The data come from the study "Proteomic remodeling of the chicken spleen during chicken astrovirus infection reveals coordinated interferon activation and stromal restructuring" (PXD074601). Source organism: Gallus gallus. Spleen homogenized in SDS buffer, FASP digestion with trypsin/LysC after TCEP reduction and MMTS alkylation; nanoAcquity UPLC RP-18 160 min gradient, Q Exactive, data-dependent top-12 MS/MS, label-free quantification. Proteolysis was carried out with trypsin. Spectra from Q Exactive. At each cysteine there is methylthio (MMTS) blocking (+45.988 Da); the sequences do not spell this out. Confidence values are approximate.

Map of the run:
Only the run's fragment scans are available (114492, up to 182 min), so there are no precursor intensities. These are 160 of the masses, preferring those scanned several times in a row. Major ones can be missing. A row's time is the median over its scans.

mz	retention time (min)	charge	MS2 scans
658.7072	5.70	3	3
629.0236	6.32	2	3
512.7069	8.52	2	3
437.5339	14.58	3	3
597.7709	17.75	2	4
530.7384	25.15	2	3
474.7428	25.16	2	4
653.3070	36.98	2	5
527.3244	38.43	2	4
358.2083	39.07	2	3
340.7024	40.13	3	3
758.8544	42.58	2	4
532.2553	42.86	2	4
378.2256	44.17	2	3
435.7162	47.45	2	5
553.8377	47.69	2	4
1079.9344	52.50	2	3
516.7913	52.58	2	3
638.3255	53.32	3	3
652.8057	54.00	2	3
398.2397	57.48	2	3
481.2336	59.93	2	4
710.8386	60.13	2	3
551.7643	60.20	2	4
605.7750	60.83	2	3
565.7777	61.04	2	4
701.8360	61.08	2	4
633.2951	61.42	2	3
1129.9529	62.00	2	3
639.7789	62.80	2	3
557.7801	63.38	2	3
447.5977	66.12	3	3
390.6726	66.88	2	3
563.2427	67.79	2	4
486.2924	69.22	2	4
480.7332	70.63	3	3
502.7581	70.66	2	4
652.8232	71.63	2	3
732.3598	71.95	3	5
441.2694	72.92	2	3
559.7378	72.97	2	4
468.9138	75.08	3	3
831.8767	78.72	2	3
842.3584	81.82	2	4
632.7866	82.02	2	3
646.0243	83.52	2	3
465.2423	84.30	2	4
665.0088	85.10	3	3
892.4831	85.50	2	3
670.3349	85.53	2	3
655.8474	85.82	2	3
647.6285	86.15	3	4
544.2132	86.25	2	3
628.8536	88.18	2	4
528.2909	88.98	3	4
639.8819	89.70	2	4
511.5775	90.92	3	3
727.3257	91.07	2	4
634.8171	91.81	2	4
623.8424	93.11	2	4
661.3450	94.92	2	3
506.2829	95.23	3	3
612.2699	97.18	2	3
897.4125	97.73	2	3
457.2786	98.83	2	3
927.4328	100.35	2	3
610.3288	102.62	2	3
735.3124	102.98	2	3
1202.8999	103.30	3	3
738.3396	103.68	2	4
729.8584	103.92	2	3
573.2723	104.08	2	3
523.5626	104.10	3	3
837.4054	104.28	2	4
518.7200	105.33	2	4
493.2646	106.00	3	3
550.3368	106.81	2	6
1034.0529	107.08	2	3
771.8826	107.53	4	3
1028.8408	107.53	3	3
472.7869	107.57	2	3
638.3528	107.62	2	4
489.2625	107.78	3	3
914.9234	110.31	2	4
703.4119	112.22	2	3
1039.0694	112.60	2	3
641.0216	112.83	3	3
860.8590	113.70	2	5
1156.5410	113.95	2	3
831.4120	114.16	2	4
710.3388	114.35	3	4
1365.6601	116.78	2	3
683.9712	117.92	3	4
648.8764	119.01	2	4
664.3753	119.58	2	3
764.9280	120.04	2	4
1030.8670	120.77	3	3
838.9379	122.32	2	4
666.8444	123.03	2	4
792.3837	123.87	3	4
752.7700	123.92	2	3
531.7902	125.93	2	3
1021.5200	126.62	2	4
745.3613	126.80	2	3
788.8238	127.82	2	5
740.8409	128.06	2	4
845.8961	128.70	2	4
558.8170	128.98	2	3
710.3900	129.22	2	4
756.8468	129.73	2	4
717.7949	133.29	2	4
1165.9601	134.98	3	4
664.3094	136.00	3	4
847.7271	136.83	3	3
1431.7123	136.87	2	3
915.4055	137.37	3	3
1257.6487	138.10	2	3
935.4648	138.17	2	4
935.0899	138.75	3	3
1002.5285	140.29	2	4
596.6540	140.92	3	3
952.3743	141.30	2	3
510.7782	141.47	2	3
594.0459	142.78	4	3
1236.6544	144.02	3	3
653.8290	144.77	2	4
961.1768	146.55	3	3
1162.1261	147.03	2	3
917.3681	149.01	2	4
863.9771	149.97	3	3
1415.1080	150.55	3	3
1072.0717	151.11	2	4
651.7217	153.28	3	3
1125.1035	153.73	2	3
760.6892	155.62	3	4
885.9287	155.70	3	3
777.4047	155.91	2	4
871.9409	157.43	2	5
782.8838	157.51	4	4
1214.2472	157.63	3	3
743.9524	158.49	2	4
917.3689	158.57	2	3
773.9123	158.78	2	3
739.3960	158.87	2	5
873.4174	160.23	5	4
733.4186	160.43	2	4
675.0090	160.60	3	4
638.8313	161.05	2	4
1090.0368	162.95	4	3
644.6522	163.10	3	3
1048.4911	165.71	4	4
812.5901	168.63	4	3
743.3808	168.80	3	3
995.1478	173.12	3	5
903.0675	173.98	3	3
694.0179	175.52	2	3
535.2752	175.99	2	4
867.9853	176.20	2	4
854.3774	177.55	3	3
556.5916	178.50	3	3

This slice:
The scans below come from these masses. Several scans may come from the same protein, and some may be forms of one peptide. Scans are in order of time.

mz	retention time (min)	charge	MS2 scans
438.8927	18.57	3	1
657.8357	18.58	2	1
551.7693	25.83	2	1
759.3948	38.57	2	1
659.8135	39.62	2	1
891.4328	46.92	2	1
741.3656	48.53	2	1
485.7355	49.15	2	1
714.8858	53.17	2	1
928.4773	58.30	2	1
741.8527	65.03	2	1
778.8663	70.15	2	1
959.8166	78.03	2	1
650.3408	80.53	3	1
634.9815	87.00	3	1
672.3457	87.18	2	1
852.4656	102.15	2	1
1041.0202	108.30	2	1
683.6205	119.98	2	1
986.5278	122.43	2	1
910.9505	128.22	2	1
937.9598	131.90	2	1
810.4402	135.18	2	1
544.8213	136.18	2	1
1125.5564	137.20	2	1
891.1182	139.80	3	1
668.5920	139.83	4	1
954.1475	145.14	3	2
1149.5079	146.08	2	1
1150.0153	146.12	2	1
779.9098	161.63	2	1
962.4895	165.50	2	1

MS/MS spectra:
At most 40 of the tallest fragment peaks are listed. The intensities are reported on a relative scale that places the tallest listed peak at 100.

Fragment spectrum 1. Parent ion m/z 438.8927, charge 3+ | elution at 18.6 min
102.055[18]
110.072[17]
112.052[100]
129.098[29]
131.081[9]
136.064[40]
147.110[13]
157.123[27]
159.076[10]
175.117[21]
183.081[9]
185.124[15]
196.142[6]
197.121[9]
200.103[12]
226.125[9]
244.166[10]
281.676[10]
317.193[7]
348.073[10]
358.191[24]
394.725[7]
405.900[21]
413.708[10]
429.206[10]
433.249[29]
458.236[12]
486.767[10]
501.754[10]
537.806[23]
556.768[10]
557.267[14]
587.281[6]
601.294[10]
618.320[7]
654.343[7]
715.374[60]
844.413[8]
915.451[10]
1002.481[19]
Matched peaks:
147.110  y1
618.320  y5
715.374  y6
358.191  y6 2+
844.413  y7
915.451  y8
458.236  y8 2+
1002.481  y9
501.754  y9 2+
601.294  y11 2+
413.708  y7-H2O 2+
556.768  y10-H2O 2+
557.267  y10-NH3 2+
102.055  imm E
Likeliest peptide: IAQSAEPADREK
Match confidence: confident, 99%
Runners-up: none close

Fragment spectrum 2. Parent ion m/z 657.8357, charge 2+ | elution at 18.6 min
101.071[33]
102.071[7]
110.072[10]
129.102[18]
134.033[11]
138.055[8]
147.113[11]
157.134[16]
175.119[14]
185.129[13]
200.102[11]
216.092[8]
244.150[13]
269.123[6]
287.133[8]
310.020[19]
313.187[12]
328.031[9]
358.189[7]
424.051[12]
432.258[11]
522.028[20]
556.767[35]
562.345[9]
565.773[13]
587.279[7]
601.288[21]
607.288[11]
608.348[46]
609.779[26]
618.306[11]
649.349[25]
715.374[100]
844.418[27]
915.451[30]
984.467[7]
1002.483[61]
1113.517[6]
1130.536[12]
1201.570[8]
The same neutral mass as scan 1, at another charge and at about the same time. Recurring here: that scan's y1, y6, y6 2+, y7, y8, y9 and y11 2+.
Matched peaks:
147.113  y1
432.258  y3
715.374  y6
358.189  y6 2+
844.418  y7
915.451  y8
1002.483  y9
1130.536  y10
565.773  y10 2+
1201.570  y11
601.288  y11 2+
185.129  b2
313.187  b3
129.102  y1-H2O
984.467  y9-H2O
1113.517  y10-NH3
556.767  y10-H2O 2+
157.134  a2
200.102  internal-AQ
269.123  internal-AQS-H2O
287.133  internal-AQS
101.071  imm Q
Likeliest peptide: IAQSAEPADREK
Match confidence: confident, 99%
Runners-up: none close

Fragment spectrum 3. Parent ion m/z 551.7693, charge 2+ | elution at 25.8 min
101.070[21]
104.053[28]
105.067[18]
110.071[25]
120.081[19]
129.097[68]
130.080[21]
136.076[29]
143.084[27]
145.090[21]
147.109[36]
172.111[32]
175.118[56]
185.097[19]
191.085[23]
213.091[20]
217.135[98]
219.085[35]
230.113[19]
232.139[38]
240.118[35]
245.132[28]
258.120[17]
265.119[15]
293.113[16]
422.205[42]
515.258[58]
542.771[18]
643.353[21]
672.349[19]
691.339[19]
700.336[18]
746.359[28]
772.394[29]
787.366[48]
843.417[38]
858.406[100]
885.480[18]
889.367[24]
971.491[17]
Matched peaks:
175.118  y1
700.336  y6
787.366  y7
858.406  y8
971.491  y9
245.132  b2
217.135  a2
101.070  imm Q
104.053  imm M
Likeliest peptide: MLASGNQPER
Match confidence: confident, 98%
Runners-up: none close

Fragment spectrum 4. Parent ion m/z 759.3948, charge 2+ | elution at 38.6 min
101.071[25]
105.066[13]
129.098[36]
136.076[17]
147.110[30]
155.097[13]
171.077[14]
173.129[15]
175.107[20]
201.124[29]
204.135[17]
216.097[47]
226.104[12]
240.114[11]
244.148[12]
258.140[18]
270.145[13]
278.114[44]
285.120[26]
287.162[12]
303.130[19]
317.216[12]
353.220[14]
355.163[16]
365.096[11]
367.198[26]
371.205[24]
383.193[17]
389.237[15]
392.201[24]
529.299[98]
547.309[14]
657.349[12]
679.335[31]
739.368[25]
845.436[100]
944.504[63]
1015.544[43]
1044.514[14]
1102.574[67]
Matched peaks:
317.216  y3
529.299  y5
845.436  y8
944.504  y9
1015.544  y10
1102.574  y11
201.124  b2
270.145  b3-H2O
173.129  a2
216.097  internal-SQ
285.120  internal-SSQ-H2O
303.130  internal-SSQ
383.193  internal-PDAV
101.071  imm Q
Likeliest peptide: LSSQSAVSTQPDAVK
Match confidence: confident, 99%
Runners-up: none close

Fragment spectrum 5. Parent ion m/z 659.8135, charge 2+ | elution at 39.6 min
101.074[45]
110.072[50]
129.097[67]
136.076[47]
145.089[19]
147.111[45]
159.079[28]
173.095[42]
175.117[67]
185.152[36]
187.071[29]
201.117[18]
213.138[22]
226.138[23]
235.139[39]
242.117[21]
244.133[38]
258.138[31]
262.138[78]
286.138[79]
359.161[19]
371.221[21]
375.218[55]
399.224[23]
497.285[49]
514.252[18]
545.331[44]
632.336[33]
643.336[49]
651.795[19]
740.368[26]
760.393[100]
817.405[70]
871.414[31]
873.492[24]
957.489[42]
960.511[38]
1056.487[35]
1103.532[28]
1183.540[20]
Matched peaks:
175.117  y1
632.336  y5
760.393  y6
960.511  y8
187.071  b2
159.079  a2
Likeliest peptide: ADGDSIQENTIR
Match confidence: confident, 99%
Runners-up: none close

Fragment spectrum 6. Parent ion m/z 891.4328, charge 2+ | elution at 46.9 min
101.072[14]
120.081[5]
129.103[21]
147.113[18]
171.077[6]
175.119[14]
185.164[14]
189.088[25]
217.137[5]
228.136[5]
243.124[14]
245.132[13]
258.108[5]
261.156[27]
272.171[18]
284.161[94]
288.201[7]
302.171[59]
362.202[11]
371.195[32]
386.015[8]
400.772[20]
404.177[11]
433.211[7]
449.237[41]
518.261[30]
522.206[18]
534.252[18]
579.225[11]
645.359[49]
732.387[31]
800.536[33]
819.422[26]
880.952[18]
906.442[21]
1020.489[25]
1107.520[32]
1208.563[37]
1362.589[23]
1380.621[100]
Matched peaks:
147.113  y1
362.202  y4
449.237  y5
645.359  y7
732.387  y8
819.422  y9
906.442  y10
1020.489  y11
1107.520  y12
1208.563  y13
1380.621  y15
189.088  b2
302.171  b3
129.103  y1-H2O
1362.589  y15-H2O
171.077  b2-H2O
284.161  b3-H2O
371.195  internal-SSPV
Likeliest peptide: TSLVGDTSNSSSPVSSGAK via the M+1 peak
Match confidence: confident, 99%
Runners-up: none close

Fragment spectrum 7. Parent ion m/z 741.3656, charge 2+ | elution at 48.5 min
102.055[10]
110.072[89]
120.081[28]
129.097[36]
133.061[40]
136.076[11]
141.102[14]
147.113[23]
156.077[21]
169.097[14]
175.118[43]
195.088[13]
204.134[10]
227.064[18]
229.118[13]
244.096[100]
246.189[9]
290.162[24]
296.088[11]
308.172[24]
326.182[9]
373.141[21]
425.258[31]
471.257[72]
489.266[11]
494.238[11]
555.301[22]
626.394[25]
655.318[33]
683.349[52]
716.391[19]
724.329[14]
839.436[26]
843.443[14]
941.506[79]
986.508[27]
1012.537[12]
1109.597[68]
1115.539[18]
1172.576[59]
Matched peaks:
147.113  y1
489.266  y4
716.391  y6
941.506  y8
471.257  y8 2+
1012.537  y9
1109.597  y10
555.301  y10 2+
244.096  b2
373.141  b3
227.064  b2-NH3
102.055  imm E
Likeliest peptide: DQEPAPQNIDQVK
Match confidence: confident, 99%
Runners-up: none close

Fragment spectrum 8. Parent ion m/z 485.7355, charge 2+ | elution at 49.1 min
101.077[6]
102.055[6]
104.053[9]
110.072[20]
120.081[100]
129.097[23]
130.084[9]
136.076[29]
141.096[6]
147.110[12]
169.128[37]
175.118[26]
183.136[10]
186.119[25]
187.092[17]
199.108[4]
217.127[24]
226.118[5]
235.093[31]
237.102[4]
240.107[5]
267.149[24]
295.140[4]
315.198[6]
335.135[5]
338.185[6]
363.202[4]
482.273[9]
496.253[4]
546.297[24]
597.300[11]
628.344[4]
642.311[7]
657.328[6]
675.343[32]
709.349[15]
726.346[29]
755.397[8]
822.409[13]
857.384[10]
Matched peaks:
175.118  y1
496.253  y4
597.300  y5
726.346  y6
857.384  y7
102.055  imm E
104.053  imm M
120.081  imm F
Likeliest peptide: LMETSSFR
Match confidence: fairly confident, 90%
Runners-up: none close

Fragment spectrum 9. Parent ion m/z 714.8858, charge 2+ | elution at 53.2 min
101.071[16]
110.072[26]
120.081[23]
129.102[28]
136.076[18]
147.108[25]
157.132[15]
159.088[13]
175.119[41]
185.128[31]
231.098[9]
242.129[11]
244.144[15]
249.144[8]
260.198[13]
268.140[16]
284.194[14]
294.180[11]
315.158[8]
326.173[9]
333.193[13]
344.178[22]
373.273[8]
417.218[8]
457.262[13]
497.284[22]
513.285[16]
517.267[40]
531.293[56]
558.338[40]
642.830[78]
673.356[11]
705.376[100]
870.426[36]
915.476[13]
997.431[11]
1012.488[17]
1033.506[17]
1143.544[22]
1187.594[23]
Matched peaks:
175.119  y1
558.338  y5
673.356  y6
915.476  y8
513.285  b4
870.426  b7
1012.488  b9
268.140  b2-NH3
101.071  a1
705.376  p-H2O 2+
Likeliest peptide: QRVEEIDAAIQR via the M+1 peak
Match confidence: leaning, 80%
Runners-up: none close

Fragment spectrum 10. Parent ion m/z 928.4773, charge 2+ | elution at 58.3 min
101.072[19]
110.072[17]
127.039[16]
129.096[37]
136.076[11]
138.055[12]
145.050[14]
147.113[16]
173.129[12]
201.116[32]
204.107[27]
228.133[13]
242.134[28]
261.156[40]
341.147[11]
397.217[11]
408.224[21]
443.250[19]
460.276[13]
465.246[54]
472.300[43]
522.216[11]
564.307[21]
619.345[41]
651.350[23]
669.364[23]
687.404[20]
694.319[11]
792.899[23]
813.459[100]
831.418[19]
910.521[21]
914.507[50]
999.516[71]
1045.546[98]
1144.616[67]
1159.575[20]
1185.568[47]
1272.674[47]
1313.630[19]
Matched peaks:
619.345  y5
831.418  y7
999.516  y9
1185.568  y11
1313.630  y12
443.250  b4
173.129  a2
101.072  imm Q
110.072  imm H
Likeliest peptide: SLLEVQGEPAPDHGHIR via the M+1 peak
Match confidence: fairly confident, 90%
Runners-up: none close

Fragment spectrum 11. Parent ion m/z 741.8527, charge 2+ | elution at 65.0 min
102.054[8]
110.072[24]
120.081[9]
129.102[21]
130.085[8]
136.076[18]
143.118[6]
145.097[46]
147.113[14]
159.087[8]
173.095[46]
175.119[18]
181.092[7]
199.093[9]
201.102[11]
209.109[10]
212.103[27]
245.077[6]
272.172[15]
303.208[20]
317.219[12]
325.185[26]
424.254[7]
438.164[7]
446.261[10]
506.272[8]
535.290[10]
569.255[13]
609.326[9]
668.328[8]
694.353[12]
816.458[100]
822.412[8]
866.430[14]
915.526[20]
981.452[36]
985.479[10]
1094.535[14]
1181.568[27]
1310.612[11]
Matched peaks:
147.113  y1
317.219  y3
446.261  y4
609.326  y5
866.430  y7
981.452  y8
1094.535  y9
1181.568  y10
1310.612  y11
173.095  b2
129.102  y1-H2O
130.085  y1-NH3
145.097  a2
102.054  imm E
136.076  imm Y
Likeliest peptide: TAESLDEQYEGLK
Match confidence: confident, 99%
Runners-up: none close
Another precursor seems to contribute: EDPNLVPSITDKR [z=2] - y1 175.119, b2 245.077, b5 569.255, b6 668.328, y7 816.458, y8 915.526

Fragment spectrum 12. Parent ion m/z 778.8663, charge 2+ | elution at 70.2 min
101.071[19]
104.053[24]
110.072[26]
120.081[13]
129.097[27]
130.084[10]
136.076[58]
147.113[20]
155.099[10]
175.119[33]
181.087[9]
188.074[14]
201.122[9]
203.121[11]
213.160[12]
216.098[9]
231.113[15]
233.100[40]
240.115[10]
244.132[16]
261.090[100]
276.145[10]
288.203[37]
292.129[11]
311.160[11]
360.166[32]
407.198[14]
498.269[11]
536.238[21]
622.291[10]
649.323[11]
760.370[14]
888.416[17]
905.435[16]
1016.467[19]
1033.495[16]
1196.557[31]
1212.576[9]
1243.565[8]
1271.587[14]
Matched peaks:
147.113  y1
407.198  y3
536.238  y4
649.323  y5
905.435  y7
1033.495  y8
1196.557  y9
261.090  b2
360.166  b3
888.416  y7-NH3
1016.467  y8-NH3
292.129  internal-YQ
498.269  internal-QQQI
101.071  imm Q
104.053  imm M
136.076  imm Y
Likeliest peptide: MEVYQQQIEMEK via the M+1 peak
Match confidence: fairly confident, 90%
Runners-up: none close

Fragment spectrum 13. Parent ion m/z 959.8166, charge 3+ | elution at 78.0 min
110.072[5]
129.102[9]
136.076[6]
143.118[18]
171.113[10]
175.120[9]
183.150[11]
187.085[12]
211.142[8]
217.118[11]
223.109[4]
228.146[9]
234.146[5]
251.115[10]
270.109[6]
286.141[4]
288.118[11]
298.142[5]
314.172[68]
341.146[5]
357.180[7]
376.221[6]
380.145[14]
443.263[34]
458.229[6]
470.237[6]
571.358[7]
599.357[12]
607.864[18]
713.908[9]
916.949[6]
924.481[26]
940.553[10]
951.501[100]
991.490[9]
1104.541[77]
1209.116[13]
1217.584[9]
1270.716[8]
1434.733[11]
Matched peaks:
443.263  y4
571.358  y5
1270.716  y12
991.490  y20 2+
1104.541  y22 2+
171.113  b2
357.180  b4
458.229  b5
129.102  y1-H2O
143.118  a2
270.109  internal-PGD
286.141  internal-VGE
288.118  internal-GET
298.142  internal-PEA
Likeliest peptide: AVGETPIPEAGGPGDQEGTGEIELKPAQK via the M+2 peak
Match confidence: fairly confident, 90%
Runners-up: none close

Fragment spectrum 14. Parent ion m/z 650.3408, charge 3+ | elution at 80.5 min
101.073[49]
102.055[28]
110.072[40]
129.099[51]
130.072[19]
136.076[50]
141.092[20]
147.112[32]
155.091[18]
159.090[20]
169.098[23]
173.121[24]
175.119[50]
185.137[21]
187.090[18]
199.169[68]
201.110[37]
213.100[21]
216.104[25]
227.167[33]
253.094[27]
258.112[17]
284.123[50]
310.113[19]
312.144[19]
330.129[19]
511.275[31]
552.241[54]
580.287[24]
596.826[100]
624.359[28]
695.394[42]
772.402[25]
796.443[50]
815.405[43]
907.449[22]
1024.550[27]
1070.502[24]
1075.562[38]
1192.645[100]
Matched peaks:
175.119  y1
511.275  y4
624.359  y5
695.394  y6
796.443  y7
1024.550  y9
1192.645  y11
596.826  y11 2+
907.449  b9-H2O
284.123  internal-PAD
330.129  internal-EEA
102.055  imm E
110.072  imm H
Likeliest peptide: LSQEEAVPADLTAIQAHR
Match confidence: fairly confident, 90%
Runners-up: none close

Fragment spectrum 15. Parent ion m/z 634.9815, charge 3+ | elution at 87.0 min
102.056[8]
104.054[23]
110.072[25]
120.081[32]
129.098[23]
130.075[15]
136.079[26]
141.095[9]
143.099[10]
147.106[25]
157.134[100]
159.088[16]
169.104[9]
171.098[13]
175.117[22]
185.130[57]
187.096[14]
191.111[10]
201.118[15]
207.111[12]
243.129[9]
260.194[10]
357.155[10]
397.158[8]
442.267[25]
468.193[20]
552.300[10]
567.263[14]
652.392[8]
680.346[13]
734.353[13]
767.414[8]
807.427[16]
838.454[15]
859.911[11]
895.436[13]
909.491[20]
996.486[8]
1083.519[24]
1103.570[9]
Matched peaks:
175.117  y1
652.392  y6
767.414  y7
838.454  y8
909.491  y9
1103.570  y11
859.911  y16 2+
185.130  b2
157.134  a2
102.056  imm E
110.072  imm H
Likeliest peptide: ALEEDIEGHAADVAHAVR
Match confidence: fairly confident, 90%
Runners-up: none close

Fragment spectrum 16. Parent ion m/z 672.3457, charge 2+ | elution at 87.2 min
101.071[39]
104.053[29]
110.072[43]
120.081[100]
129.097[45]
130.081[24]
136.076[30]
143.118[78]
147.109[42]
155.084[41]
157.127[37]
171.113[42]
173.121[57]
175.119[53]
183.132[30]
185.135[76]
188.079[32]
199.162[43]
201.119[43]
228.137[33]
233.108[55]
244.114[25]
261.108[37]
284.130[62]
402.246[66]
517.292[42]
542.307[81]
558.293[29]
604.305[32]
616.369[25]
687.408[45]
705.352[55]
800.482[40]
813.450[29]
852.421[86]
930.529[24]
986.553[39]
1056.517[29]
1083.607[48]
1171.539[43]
Matched peaks:
616.369  y5
687.408  y6
800.482  y7
986.553  y9
1083.607  y10
542.307  y10 2+
101.071  imm Q
104.053  imm M
Likeliest peptide: MEPGELAVLQEK
Match confidence: confident, 99%
Runners-up: none close

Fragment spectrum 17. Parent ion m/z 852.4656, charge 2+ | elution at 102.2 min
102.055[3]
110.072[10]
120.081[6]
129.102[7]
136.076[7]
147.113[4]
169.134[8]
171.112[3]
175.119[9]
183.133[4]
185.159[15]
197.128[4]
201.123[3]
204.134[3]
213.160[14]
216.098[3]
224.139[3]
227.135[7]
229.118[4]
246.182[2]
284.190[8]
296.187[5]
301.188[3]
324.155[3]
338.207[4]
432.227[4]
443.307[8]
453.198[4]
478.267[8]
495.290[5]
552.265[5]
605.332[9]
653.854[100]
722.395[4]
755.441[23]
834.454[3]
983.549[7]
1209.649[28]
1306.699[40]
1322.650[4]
Matched peaks:
175.119  y1
755.441  y6
983.549  y8
1209.649  y10
605.332  y10 2+
1306.699  y11
653.854  y11 2+
213.160  b2
495.290  b5
478.267  b5-NH3
169.134  internal-VP-CO
171.112  internal-VA
197.128  internal-VP
201.123  internal-EV-CO
229.118  internal-EV
324.155  internal-PPE
453.198  internal-PPEE
552.265  internal-PPEEV
102.055  imm E
Likeliest peptide: IVANPPEEVPEQLLR
Match confidence: fairly confident, 90%
Runners-up: none close

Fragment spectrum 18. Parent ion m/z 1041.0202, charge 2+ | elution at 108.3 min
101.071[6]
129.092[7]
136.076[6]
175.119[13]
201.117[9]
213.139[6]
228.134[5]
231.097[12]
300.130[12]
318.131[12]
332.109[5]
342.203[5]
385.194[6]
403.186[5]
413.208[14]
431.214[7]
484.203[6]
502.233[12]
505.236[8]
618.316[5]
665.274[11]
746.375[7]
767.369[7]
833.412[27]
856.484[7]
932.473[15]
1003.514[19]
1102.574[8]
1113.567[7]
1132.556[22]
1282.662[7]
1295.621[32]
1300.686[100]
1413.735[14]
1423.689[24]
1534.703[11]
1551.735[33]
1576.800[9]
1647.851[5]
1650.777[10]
Matched peaks:
175.119  y1
505.236  y4
618.316  y5
746.375  y6
833.412  y7
932.473  y8
1003.514  y9
1132.556  y10
1295.621  y11
1423.689  y12
1551.735  y13
1650.777  y14
231.097  b2
318.131  b3
431.214  b4
1576.800  b14
1534.703  y13-NH3
767.369  y13-H2O 2+
413.208  b4-H2O
228.134  internal-VQ
101.071  imm Q
136.076  imm Y
Likeliest peptide: TESLVQQYEAVSQLNSER
Match confidence: fairly confident, 90%
Runners-up: none close

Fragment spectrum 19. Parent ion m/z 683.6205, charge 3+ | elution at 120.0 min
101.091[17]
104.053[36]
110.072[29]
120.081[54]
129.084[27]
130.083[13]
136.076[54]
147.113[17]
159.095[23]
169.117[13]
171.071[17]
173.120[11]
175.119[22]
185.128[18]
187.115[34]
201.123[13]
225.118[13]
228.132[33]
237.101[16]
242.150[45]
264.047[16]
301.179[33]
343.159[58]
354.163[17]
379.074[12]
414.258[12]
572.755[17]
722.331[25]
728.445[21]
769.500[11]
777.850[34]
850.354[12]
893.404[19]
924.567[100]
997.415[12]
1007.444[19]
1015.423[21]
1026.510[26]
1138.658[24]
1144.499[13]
Matched peaks:
175.119  y1
1007.444  y8
1144.499  y9
572.755  y9 2+
722.331  y12 2+
893.404  y15 2+
264.047  b2
379.074  b3
777.850  y13-NH3 2+
343.159  internal-DVQ
104.053  imm M
110.072  imm H
Likeliest peptide: NCDVQGLEHDMEEINTR
Match confidence: fairly confident, 90%
Runners-up: none close

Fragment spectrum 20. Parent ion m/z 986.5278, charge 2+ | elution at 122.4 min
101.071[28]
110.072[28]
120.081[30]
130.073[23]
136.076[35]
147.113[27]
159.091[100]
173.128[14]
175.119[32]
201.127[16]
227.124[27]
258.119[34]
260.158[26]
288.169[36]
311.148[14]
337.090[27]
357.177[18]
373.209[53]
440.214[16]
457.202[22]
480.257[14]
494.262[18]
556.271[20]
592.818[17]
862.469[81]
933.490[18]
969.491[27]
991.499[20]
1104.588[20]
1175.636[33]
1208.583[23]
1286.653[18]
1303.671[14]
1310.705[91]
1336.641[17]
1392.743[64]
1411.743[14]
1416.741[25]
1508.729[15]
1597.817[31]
Matched peaks:
147.113  y1
862.469  y7
991.499  y8
1104.588  y9
1175.636  y10
1303.671  y11
457.202  b4
556.271  b5
1286.653  y11-NH3
1416.741  b13-H2O
357.177  internal-QEV
440.214  internal-PQVD
101.071  imm Q
136.076  imm Y
Likeliest peptide: AQQEVLQALEPQVDYLK
Match confidence: confident, 99%
Runners-up: none close

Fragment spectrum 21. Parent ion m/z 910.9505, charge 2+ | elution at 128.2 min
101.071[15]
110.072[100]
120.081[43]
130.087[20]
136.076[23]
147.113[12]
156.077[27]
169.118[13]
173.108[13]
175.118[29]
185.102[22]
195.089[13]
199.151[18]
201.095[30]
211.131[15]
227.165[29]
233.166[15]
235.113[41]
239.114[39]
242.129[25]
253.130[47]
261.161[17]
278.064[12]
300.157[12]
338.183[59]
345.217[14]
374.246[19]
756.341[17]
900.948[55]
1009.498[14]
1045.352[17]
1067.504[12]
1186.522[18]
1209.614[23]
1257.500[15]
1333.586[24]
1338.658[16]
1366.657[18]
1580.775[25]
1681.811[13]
Matched peaks:
175.118  y1
338.183  y2
1009.498  y8
1209.614  y10
1338.658  y11
1580.775  y13
239.114  b2
1067.504  b9
900.948  p-H2O 2+
101.071  imm Q
110.072  imm H
136.076  imm Y
Likeliest peptide: HTELESIQEVLSDYR via the M+2 peak
Match confidence: confident, 99%
Runners-up: none close

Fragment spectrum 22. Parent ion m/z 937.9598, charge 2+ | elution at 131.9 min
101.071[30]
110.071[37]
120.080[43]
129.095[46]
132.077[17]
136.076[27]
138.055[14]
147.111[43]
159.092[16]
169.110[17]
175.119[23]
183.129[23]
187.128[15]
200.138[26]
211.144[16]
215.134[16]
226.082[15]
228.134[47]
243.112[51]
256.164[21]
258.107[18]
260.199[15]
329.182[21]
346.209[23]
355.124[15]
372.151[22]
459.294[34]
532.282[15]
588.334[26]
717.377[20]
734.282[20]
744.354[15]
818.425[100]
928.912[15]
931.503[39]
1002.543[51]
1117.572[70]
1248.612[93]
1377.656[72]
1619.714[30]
Matched peaks:
147.111  y1
346.209  y3
459.294  y4
588.334  y5
717.377  y6
818.425  y7
931.503  y8
1002.543  y9
1117.572  y10
1248.612  y11
1377.656  y12
256.164  b3
200.138  y2-H2O
329.182  y3-NH3
744.354  y13-H2O 2+
228.134  internal-IN
258.107  internal-QE
372.151  internal-NQE
101.071  imm Q
Likeliest peptide: AAINQEMDAITEELQAK
Match confidence: confident, 99%
Runners-up: none close

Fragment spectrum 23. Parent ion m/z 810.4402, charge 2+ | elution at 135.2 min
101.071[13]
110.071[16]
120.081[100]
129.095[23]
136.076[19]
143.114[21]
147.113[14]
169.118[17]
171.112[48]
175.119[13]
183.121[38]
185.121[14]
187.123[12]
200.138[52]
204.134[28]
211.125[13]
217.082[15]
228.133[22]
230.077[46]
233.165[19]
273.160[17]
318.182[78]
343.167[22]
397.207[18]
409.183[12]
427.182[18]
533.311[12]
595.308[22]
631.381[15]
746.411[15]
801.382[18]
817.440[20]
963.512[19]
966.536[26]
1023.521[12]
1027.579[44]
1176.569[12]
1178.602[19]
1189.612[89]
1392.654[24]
Matched peaks:
147.113  y1
533.311  y4
963.512  y8
1189.612  y10
595.308  y10 2+
171.112  b2
318.182  b3
120.081  imm F
Likeliest peptide: AVFIPETTEVLSWK
Match confidence: fairly confident, 90%
Runners-up: none close
Another precursor seems to contribute: QVTDCPLADLSNIGK [z=2] - y2 204.134, b2 228.133, y6 631.381, y8 817.440, y10 1027.579, y11 1176.569, y13 1392.654

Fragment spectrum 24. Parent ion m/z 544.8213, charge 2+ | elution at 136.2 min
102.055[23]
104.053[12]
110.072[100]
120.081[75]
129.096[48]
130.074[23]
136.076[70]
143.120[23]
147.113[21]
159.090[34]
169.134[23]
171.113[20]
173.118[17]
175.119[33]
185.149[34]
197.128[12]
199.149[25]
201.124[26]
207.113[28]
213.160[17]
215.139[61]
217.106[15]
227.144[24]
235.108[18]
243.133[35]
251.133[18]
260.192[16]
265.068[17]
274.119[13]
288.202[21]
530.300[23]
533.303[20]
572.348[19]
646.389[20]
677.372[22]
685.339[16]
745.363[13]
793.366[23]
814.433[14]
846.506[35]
Matched peaks:
147.113  y1
260.192  y2
533.303  y4
646.389  y5
846.506  y7
243.133  b2
215.139  a2
102.055  imm E
159.090  imm W
Likeliest peptide: LESLISWIK
Match confidence: confident, 98%
Runners-up: none close

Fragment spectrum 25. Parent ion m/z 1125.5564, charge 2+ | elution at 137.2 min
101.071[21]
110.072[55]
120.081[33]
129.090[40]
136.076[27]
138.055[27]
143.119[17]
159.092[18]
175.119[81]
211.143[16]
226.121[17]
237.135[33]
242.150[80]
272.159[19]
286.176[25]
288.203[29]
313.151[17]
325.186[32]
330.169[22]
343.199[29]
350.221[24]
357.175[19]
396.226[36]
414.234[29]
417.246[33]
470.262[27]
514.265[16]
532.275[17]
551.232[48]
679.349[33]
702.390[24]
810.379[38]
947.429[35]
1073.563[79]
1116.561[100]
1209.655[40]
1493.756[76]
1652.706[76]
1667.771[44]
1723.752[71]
Matched peaks:
175.119  y1
288.203  y2
417.246  y3
532.275  y4
679.349  y5
810.379  y6
947.429  y7
242.150  b2
343.199  b3
414.234  b4
514.265  y4-H2O
325.186  b3-H2O
396.226  b4-H2O
1116.561  p-H2O 2+
272.159  internal-LAS
286.176  internal-TAL
101.071  imm Q
110.072  imm H
120.081  imm F
Likeliest peptide: LQTALASSQQFQHMFDELR
Match confidence: confident, 99%
Runners-up: none close

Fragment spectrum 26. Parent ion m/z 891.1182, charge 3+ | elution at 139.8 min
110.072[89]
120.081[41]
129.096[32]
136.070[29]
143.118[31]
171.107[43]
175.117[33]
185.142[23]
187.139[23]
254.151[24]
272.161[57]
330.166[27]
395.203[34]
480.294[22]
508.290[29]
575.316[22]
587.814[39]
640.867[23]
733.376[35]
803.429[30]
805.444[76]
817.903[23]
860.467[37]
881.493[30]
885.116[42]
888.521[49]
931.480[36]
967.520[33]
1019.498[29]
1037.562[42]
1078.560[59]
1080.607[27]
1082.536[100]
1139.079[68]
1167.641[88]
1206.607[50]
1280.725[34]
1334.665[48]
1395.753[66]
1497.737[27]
Matched peaks:
175.117  y1
575.316  y5
803.429  y7
931.480  y8
1078.560  y9
1206.607  y10
1334.665  y11
1497.737  y12
817.903  y13 2+
1082.536  y18 2+
1139.079  y19 2+
395.203  b4
508.290  b5
1037.562  b10
587.814  b11 2+
733.376  b13 2+
143.118  a2
480.294  a5
885.116  p-H2O 3+
330.166  internal-ESL
110.072  imm H
120.081  imm F
Likeliest peptide: LGSHLSTLLDHYQQFQEVAESLR
Match confidence: confident, 99%
Runners-up: none close

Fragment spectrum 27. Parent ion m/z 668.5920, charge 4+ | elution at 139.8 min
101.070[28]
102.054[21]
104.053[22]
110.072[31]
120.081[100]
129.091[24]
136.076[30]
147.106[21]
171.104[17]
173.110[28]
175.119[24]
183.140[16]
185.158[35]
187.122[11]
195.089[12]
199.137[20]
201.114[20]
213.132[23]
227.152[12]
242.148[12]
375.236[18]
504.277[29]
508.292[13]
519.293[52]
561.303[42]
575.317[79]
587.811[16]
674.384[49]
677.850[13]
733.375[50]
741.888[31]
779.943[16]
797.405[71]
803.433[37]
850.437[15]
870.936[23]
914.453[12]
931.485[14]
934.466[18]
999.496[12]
The same neutral mass as scan 26, in a different charge state and at about the same time. Recurring here: scan 26's b5, b11 2+, b13 2+, y1, y5, y7 and y8.
Matched peaks:
175.119  y1
375.236  y3
504.277  y4
575.317  y5
674.384  y6
803.433  y7
931.485  y8
508.292  b5
519.293  b10 2+
587.811  b11 2+
733.375  b13 2+
797.405  b14 2+
870.936  b15 2+
999.496  b17 2+
914.453  y8-NH3
101.070  imm Q
102.054  imm E
110.072  imm H
120.081  imm F
136.076  imm Y
Likeliest peptide: LGSHLSTLLDHYQQFQEVAESLR
Match confidence: confident, 99%
Runners-up: none close

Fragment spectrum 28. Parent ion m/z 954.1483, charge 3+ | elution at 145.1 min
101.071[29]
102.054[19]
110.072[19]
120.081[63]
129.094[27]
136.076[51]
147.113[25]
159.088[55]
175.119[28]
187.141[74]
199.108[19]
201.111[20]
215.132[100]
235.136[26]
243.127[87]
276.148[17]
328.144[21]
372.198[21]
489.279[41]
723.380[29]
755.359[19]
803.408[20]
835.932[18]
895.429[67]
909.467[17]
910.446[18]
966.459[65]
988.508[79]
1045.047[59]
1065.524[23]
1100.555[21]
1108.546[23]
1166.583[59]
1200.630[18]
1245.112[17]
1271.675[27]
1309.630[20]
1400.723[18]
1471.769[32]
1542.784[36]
Matched peaks:
147.113  y1
803.408  y6
1200.630  y9
1271.675  y10
1400.723  y11
1471.769  y12
1542.784  y13
835.932  y14 2+
909.467  y15 2+
988.508  y17 2+
1045.047  y18 2+
1245.112  y22 2+
1309.630  y23 2+
1100.555  y19-NH3 2+
101.071  imm Q
102.054  imm E
120.081  imm F
159.088  imm W
Likeliest peptide: LEESANQLASFQAAEAQLRPWLMEK
Match confidence: confident, 99%
Runners-up: none close

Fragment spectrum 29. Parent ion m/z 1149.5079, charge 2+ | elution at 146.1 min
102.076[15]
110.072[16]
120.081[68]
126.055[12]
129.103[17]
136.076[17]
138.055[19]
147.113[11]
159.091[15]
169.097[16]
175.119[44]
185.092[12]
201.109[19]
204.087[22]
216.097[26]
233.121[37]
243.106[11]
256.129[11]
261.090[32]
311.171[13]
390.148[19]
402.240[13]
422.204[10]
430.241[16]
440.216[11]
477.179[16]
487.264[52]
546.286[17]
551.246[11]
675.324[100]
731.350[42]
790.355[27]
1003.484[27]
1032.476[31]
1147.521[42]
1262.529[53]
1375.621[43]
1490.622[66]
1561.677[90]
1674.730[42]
Matched peaks:
175.119  y1
430.241  y4
487.264  y5
675.324  y7
790.355  y8
1032.476  y10
1147.521  y11
1262.529  y12
1375.621  y13
1490.622  y14
1561.677  y15
261.090  b2
390.148  b3-H2O
477.179  b4-H2O
216.097  internal-SQ
256.129  internal-GPT
120.081  imm F
Likeliest peptide: EMFSQLADLDDELDGMGPTGR via the M+1 peak
Match confidence: confident, 99%
Runners-up: none close

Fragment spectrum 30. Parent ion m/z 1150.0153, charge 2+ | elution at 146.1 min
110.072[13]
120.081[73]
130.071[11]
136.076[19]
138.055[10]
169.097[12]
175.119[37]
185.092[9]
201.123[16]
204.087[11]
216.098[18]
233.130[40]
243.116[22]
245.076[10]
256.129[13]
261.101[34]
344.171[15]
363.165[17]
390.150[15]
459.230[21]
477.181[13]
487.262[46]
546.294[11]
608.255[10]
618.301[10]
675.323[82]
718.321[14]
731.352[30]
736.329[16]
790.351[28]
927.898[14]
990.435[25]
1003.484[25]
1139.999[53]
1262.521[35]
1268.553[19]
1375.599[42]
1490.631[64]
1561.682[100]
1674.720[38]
Matched peaks:
175.119  y1
487.262  y5
618.301  y6
675.323  y7
790.351  y8
1262.521  y12
1375.599  y13
1490.631  y14
1561.682  y15
736.329  b6
390.150  b3-H2O
477.181  b4-H2O
718.321  b6-H2O
1139.999  p-H2O 2+
216.098  internal-SQ
245.076  internal-DE
256.129  internal-GPT
363.165  internal-FSQ
120.081  imm F
Likeliest peptide: EMFSQLADLDDELDGMGPTGR via the M+2 peak
Match confidence: fairly confident, 90%
Runners-up: none close

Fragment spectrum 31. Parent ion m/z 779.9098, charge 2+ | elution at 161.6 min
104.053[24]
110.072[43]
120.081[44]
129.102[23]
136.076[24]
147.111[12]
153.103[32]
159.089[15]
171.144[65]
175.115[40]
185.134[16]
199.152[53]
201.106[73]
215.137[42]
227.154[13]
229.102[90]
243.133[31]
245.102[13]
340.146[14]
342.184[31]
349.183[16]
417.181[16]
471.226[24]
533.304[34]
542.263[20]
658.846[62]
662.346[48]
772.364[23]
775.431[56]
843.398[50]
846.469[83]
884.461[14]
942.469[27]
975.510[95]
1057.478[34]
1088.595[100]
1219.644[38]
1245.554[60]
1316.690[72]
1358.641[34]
Matched peaks:
349.183  y3
533.304  y5
662.346  y6
775.431  y7
846.469  y8
975.510  y9
1088.595  y10
1219.644  y11
1316.690  y12
658.846  y12 2+
243.133  b2
471.226  b4
215.137  a2
201.106  internal-PM-CO
229.102  internal-PM
342.184  internal-PML
542.263  internal-PMLEA
104.053  imm M
Likeliest peptide: IEPMLEALEALSSR
Match confidence: confident, 99%
Runners-up: none close
Another precursor seems to contribute: VVIGMDVAASEFYR [z=2] - y6 772.364, y7 843.398, y8 942.469, y11 1245.554, y12 1358.641

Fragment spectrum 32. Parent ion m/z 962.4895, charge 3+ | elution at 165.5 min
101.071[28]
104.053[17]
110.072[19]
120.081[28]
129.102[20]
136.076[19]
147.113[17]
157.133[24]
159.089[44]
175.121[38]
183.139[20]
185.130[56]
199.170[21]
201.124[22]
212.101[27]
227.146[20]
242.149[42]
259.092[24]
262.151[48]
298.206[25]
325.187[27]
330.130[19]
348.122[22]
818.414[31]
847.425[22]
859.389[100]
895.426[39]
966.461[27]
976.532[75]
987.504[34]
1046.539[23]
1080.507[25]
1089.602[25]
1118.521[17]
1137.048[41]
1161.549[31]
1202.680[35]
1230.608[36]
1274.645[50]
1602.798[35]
Matched peaks:
175.121  y1
262.151  y2
859.389  y8
987.504  y9
1118.521  y10
1080.507  y19 2+
1137.048  y20 2+
185.130  b2
157.133  a2
101.071  imm Q
104.053  imm M
159.089  imm W
Likeliest peptide: ALIQWIEEITAQQELMKPGQAEDSR via the M+1 peak
Match confidence: fairly confident, 90%
Runners-up: none close

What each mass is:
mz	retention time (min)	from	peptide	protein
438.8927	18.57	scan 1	IAQSAEPADREK	MACF1
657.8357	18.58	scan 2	IAQSAEPADREK	MACF1
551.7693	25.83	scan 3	MLASGNQPER	MACF1
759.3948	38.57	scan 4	LSSQSAVSTQPDAVK	MACF1
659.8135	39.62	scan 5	ADGDSIQENTIR	MACF1
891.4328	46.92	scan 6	TSLVGDTSNSSSPVSSGAK via the M+1 peak	MACF1
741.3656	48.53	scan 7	DQEPAPQNIDQVK	MACF1
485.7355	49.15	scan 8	LMETSSFR	MACF1
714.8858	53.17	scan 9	QRVEEIDAAIQR via the M+1 peak (uncertain)	MACF1, if the peptide is right
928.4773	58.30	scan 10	SLLEVQGEPAPDHGHIR via the M+1 peak	MACF1
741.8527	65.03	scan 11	TAESLDEQYEGLK	MACF1
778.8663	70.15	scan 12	MEVYQQQIEMEK via the M+1 peak	MACF1
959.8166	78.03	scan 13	AVGETPIPEAGGPGDQEGTGEIELKPAQK via the M+2 peak	MACF1
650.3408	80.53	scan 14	LSQEEAVPADLTAIQAHR	MACF1
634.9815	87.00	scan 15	ALEEDIEGHAADVAHAVR	MACF1
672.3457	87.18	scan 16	MEPGELAVLQEK	MACF1
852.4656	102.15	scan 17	IVANPPEEVPEQLLR	MACF1
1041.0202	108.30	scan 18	TESLVQQYEAVSQLNSER	MACF1
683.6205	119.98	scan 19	NCDVQGLEHDMEEINTR	MACF1
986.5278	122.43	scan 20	AQQEVLQALEPQVDYLK	MACF1
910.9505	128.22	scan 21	HTELESIQEVLSDYR via the M+2 peak	MACF1
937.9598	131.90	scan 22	AAINQEMDAITEELQAK	MACF1
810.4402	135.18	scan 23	AVFIPETTEVLSWK	MACF1
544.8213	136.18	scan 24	LESLISWIK	MACF1
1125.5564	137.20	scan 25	LQTALASSQQFQHMFDELR	MACF1
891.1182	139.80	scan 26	LGSHLSTLLDHYQQFQEVAESLR	MACF1
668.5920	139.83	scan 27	LGSHLSTLLDHYQQFQEVAESLR	MACF1
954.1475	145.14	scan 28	LEESANQLASFQAAEAQLRPWLMEK	MACF1
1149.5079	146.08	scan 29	EMFSQLADLDDELDGMGPTGR via the M+1 peak	MACF1
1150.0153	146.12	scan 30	EMFSQLADLDDELDGMGPTGR via the M+2 peak	MACF1
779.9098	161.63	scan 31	IEPMLEALEALSSR	MACF1
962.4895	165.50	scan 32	ALIQWIEEITAQQELMKPGQAEDSR via the M+1 peak	MACF1

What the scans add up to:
- Scans 1, 2, 3, 4, 5, 6, 7, 8, 10, 11, 12, 13, 14, 15, 16, 17, 18, 19, 20, 21, 22, 23, 24, 25, 26, 27, 28, 29, 30, 31 and 32: 28 peptides of Microtubule actin crosslinking factor 1 (MACF1, A0A8V0Z4R2). These scans cover residues 316-324, 661-668, 1072-1083, 1173-1190, 1260-1274, 1279-1303, 1885-1898, 2980-3008, 3323-3337, 3581-3592, 3687-3699, 3873-3895, 3950-3966, 4126-4135, 4455-4479, 4594-4608, 4676-4694, 4873-4889, 4942-4958, 5018-5038, 5191-5207, 5294-5305, 5381-5398, 5746-5763, 5889-5902, 6150-6161, 6894-6906 and 7310-7328 of its 7412 residues. Scan 9 may belong here too.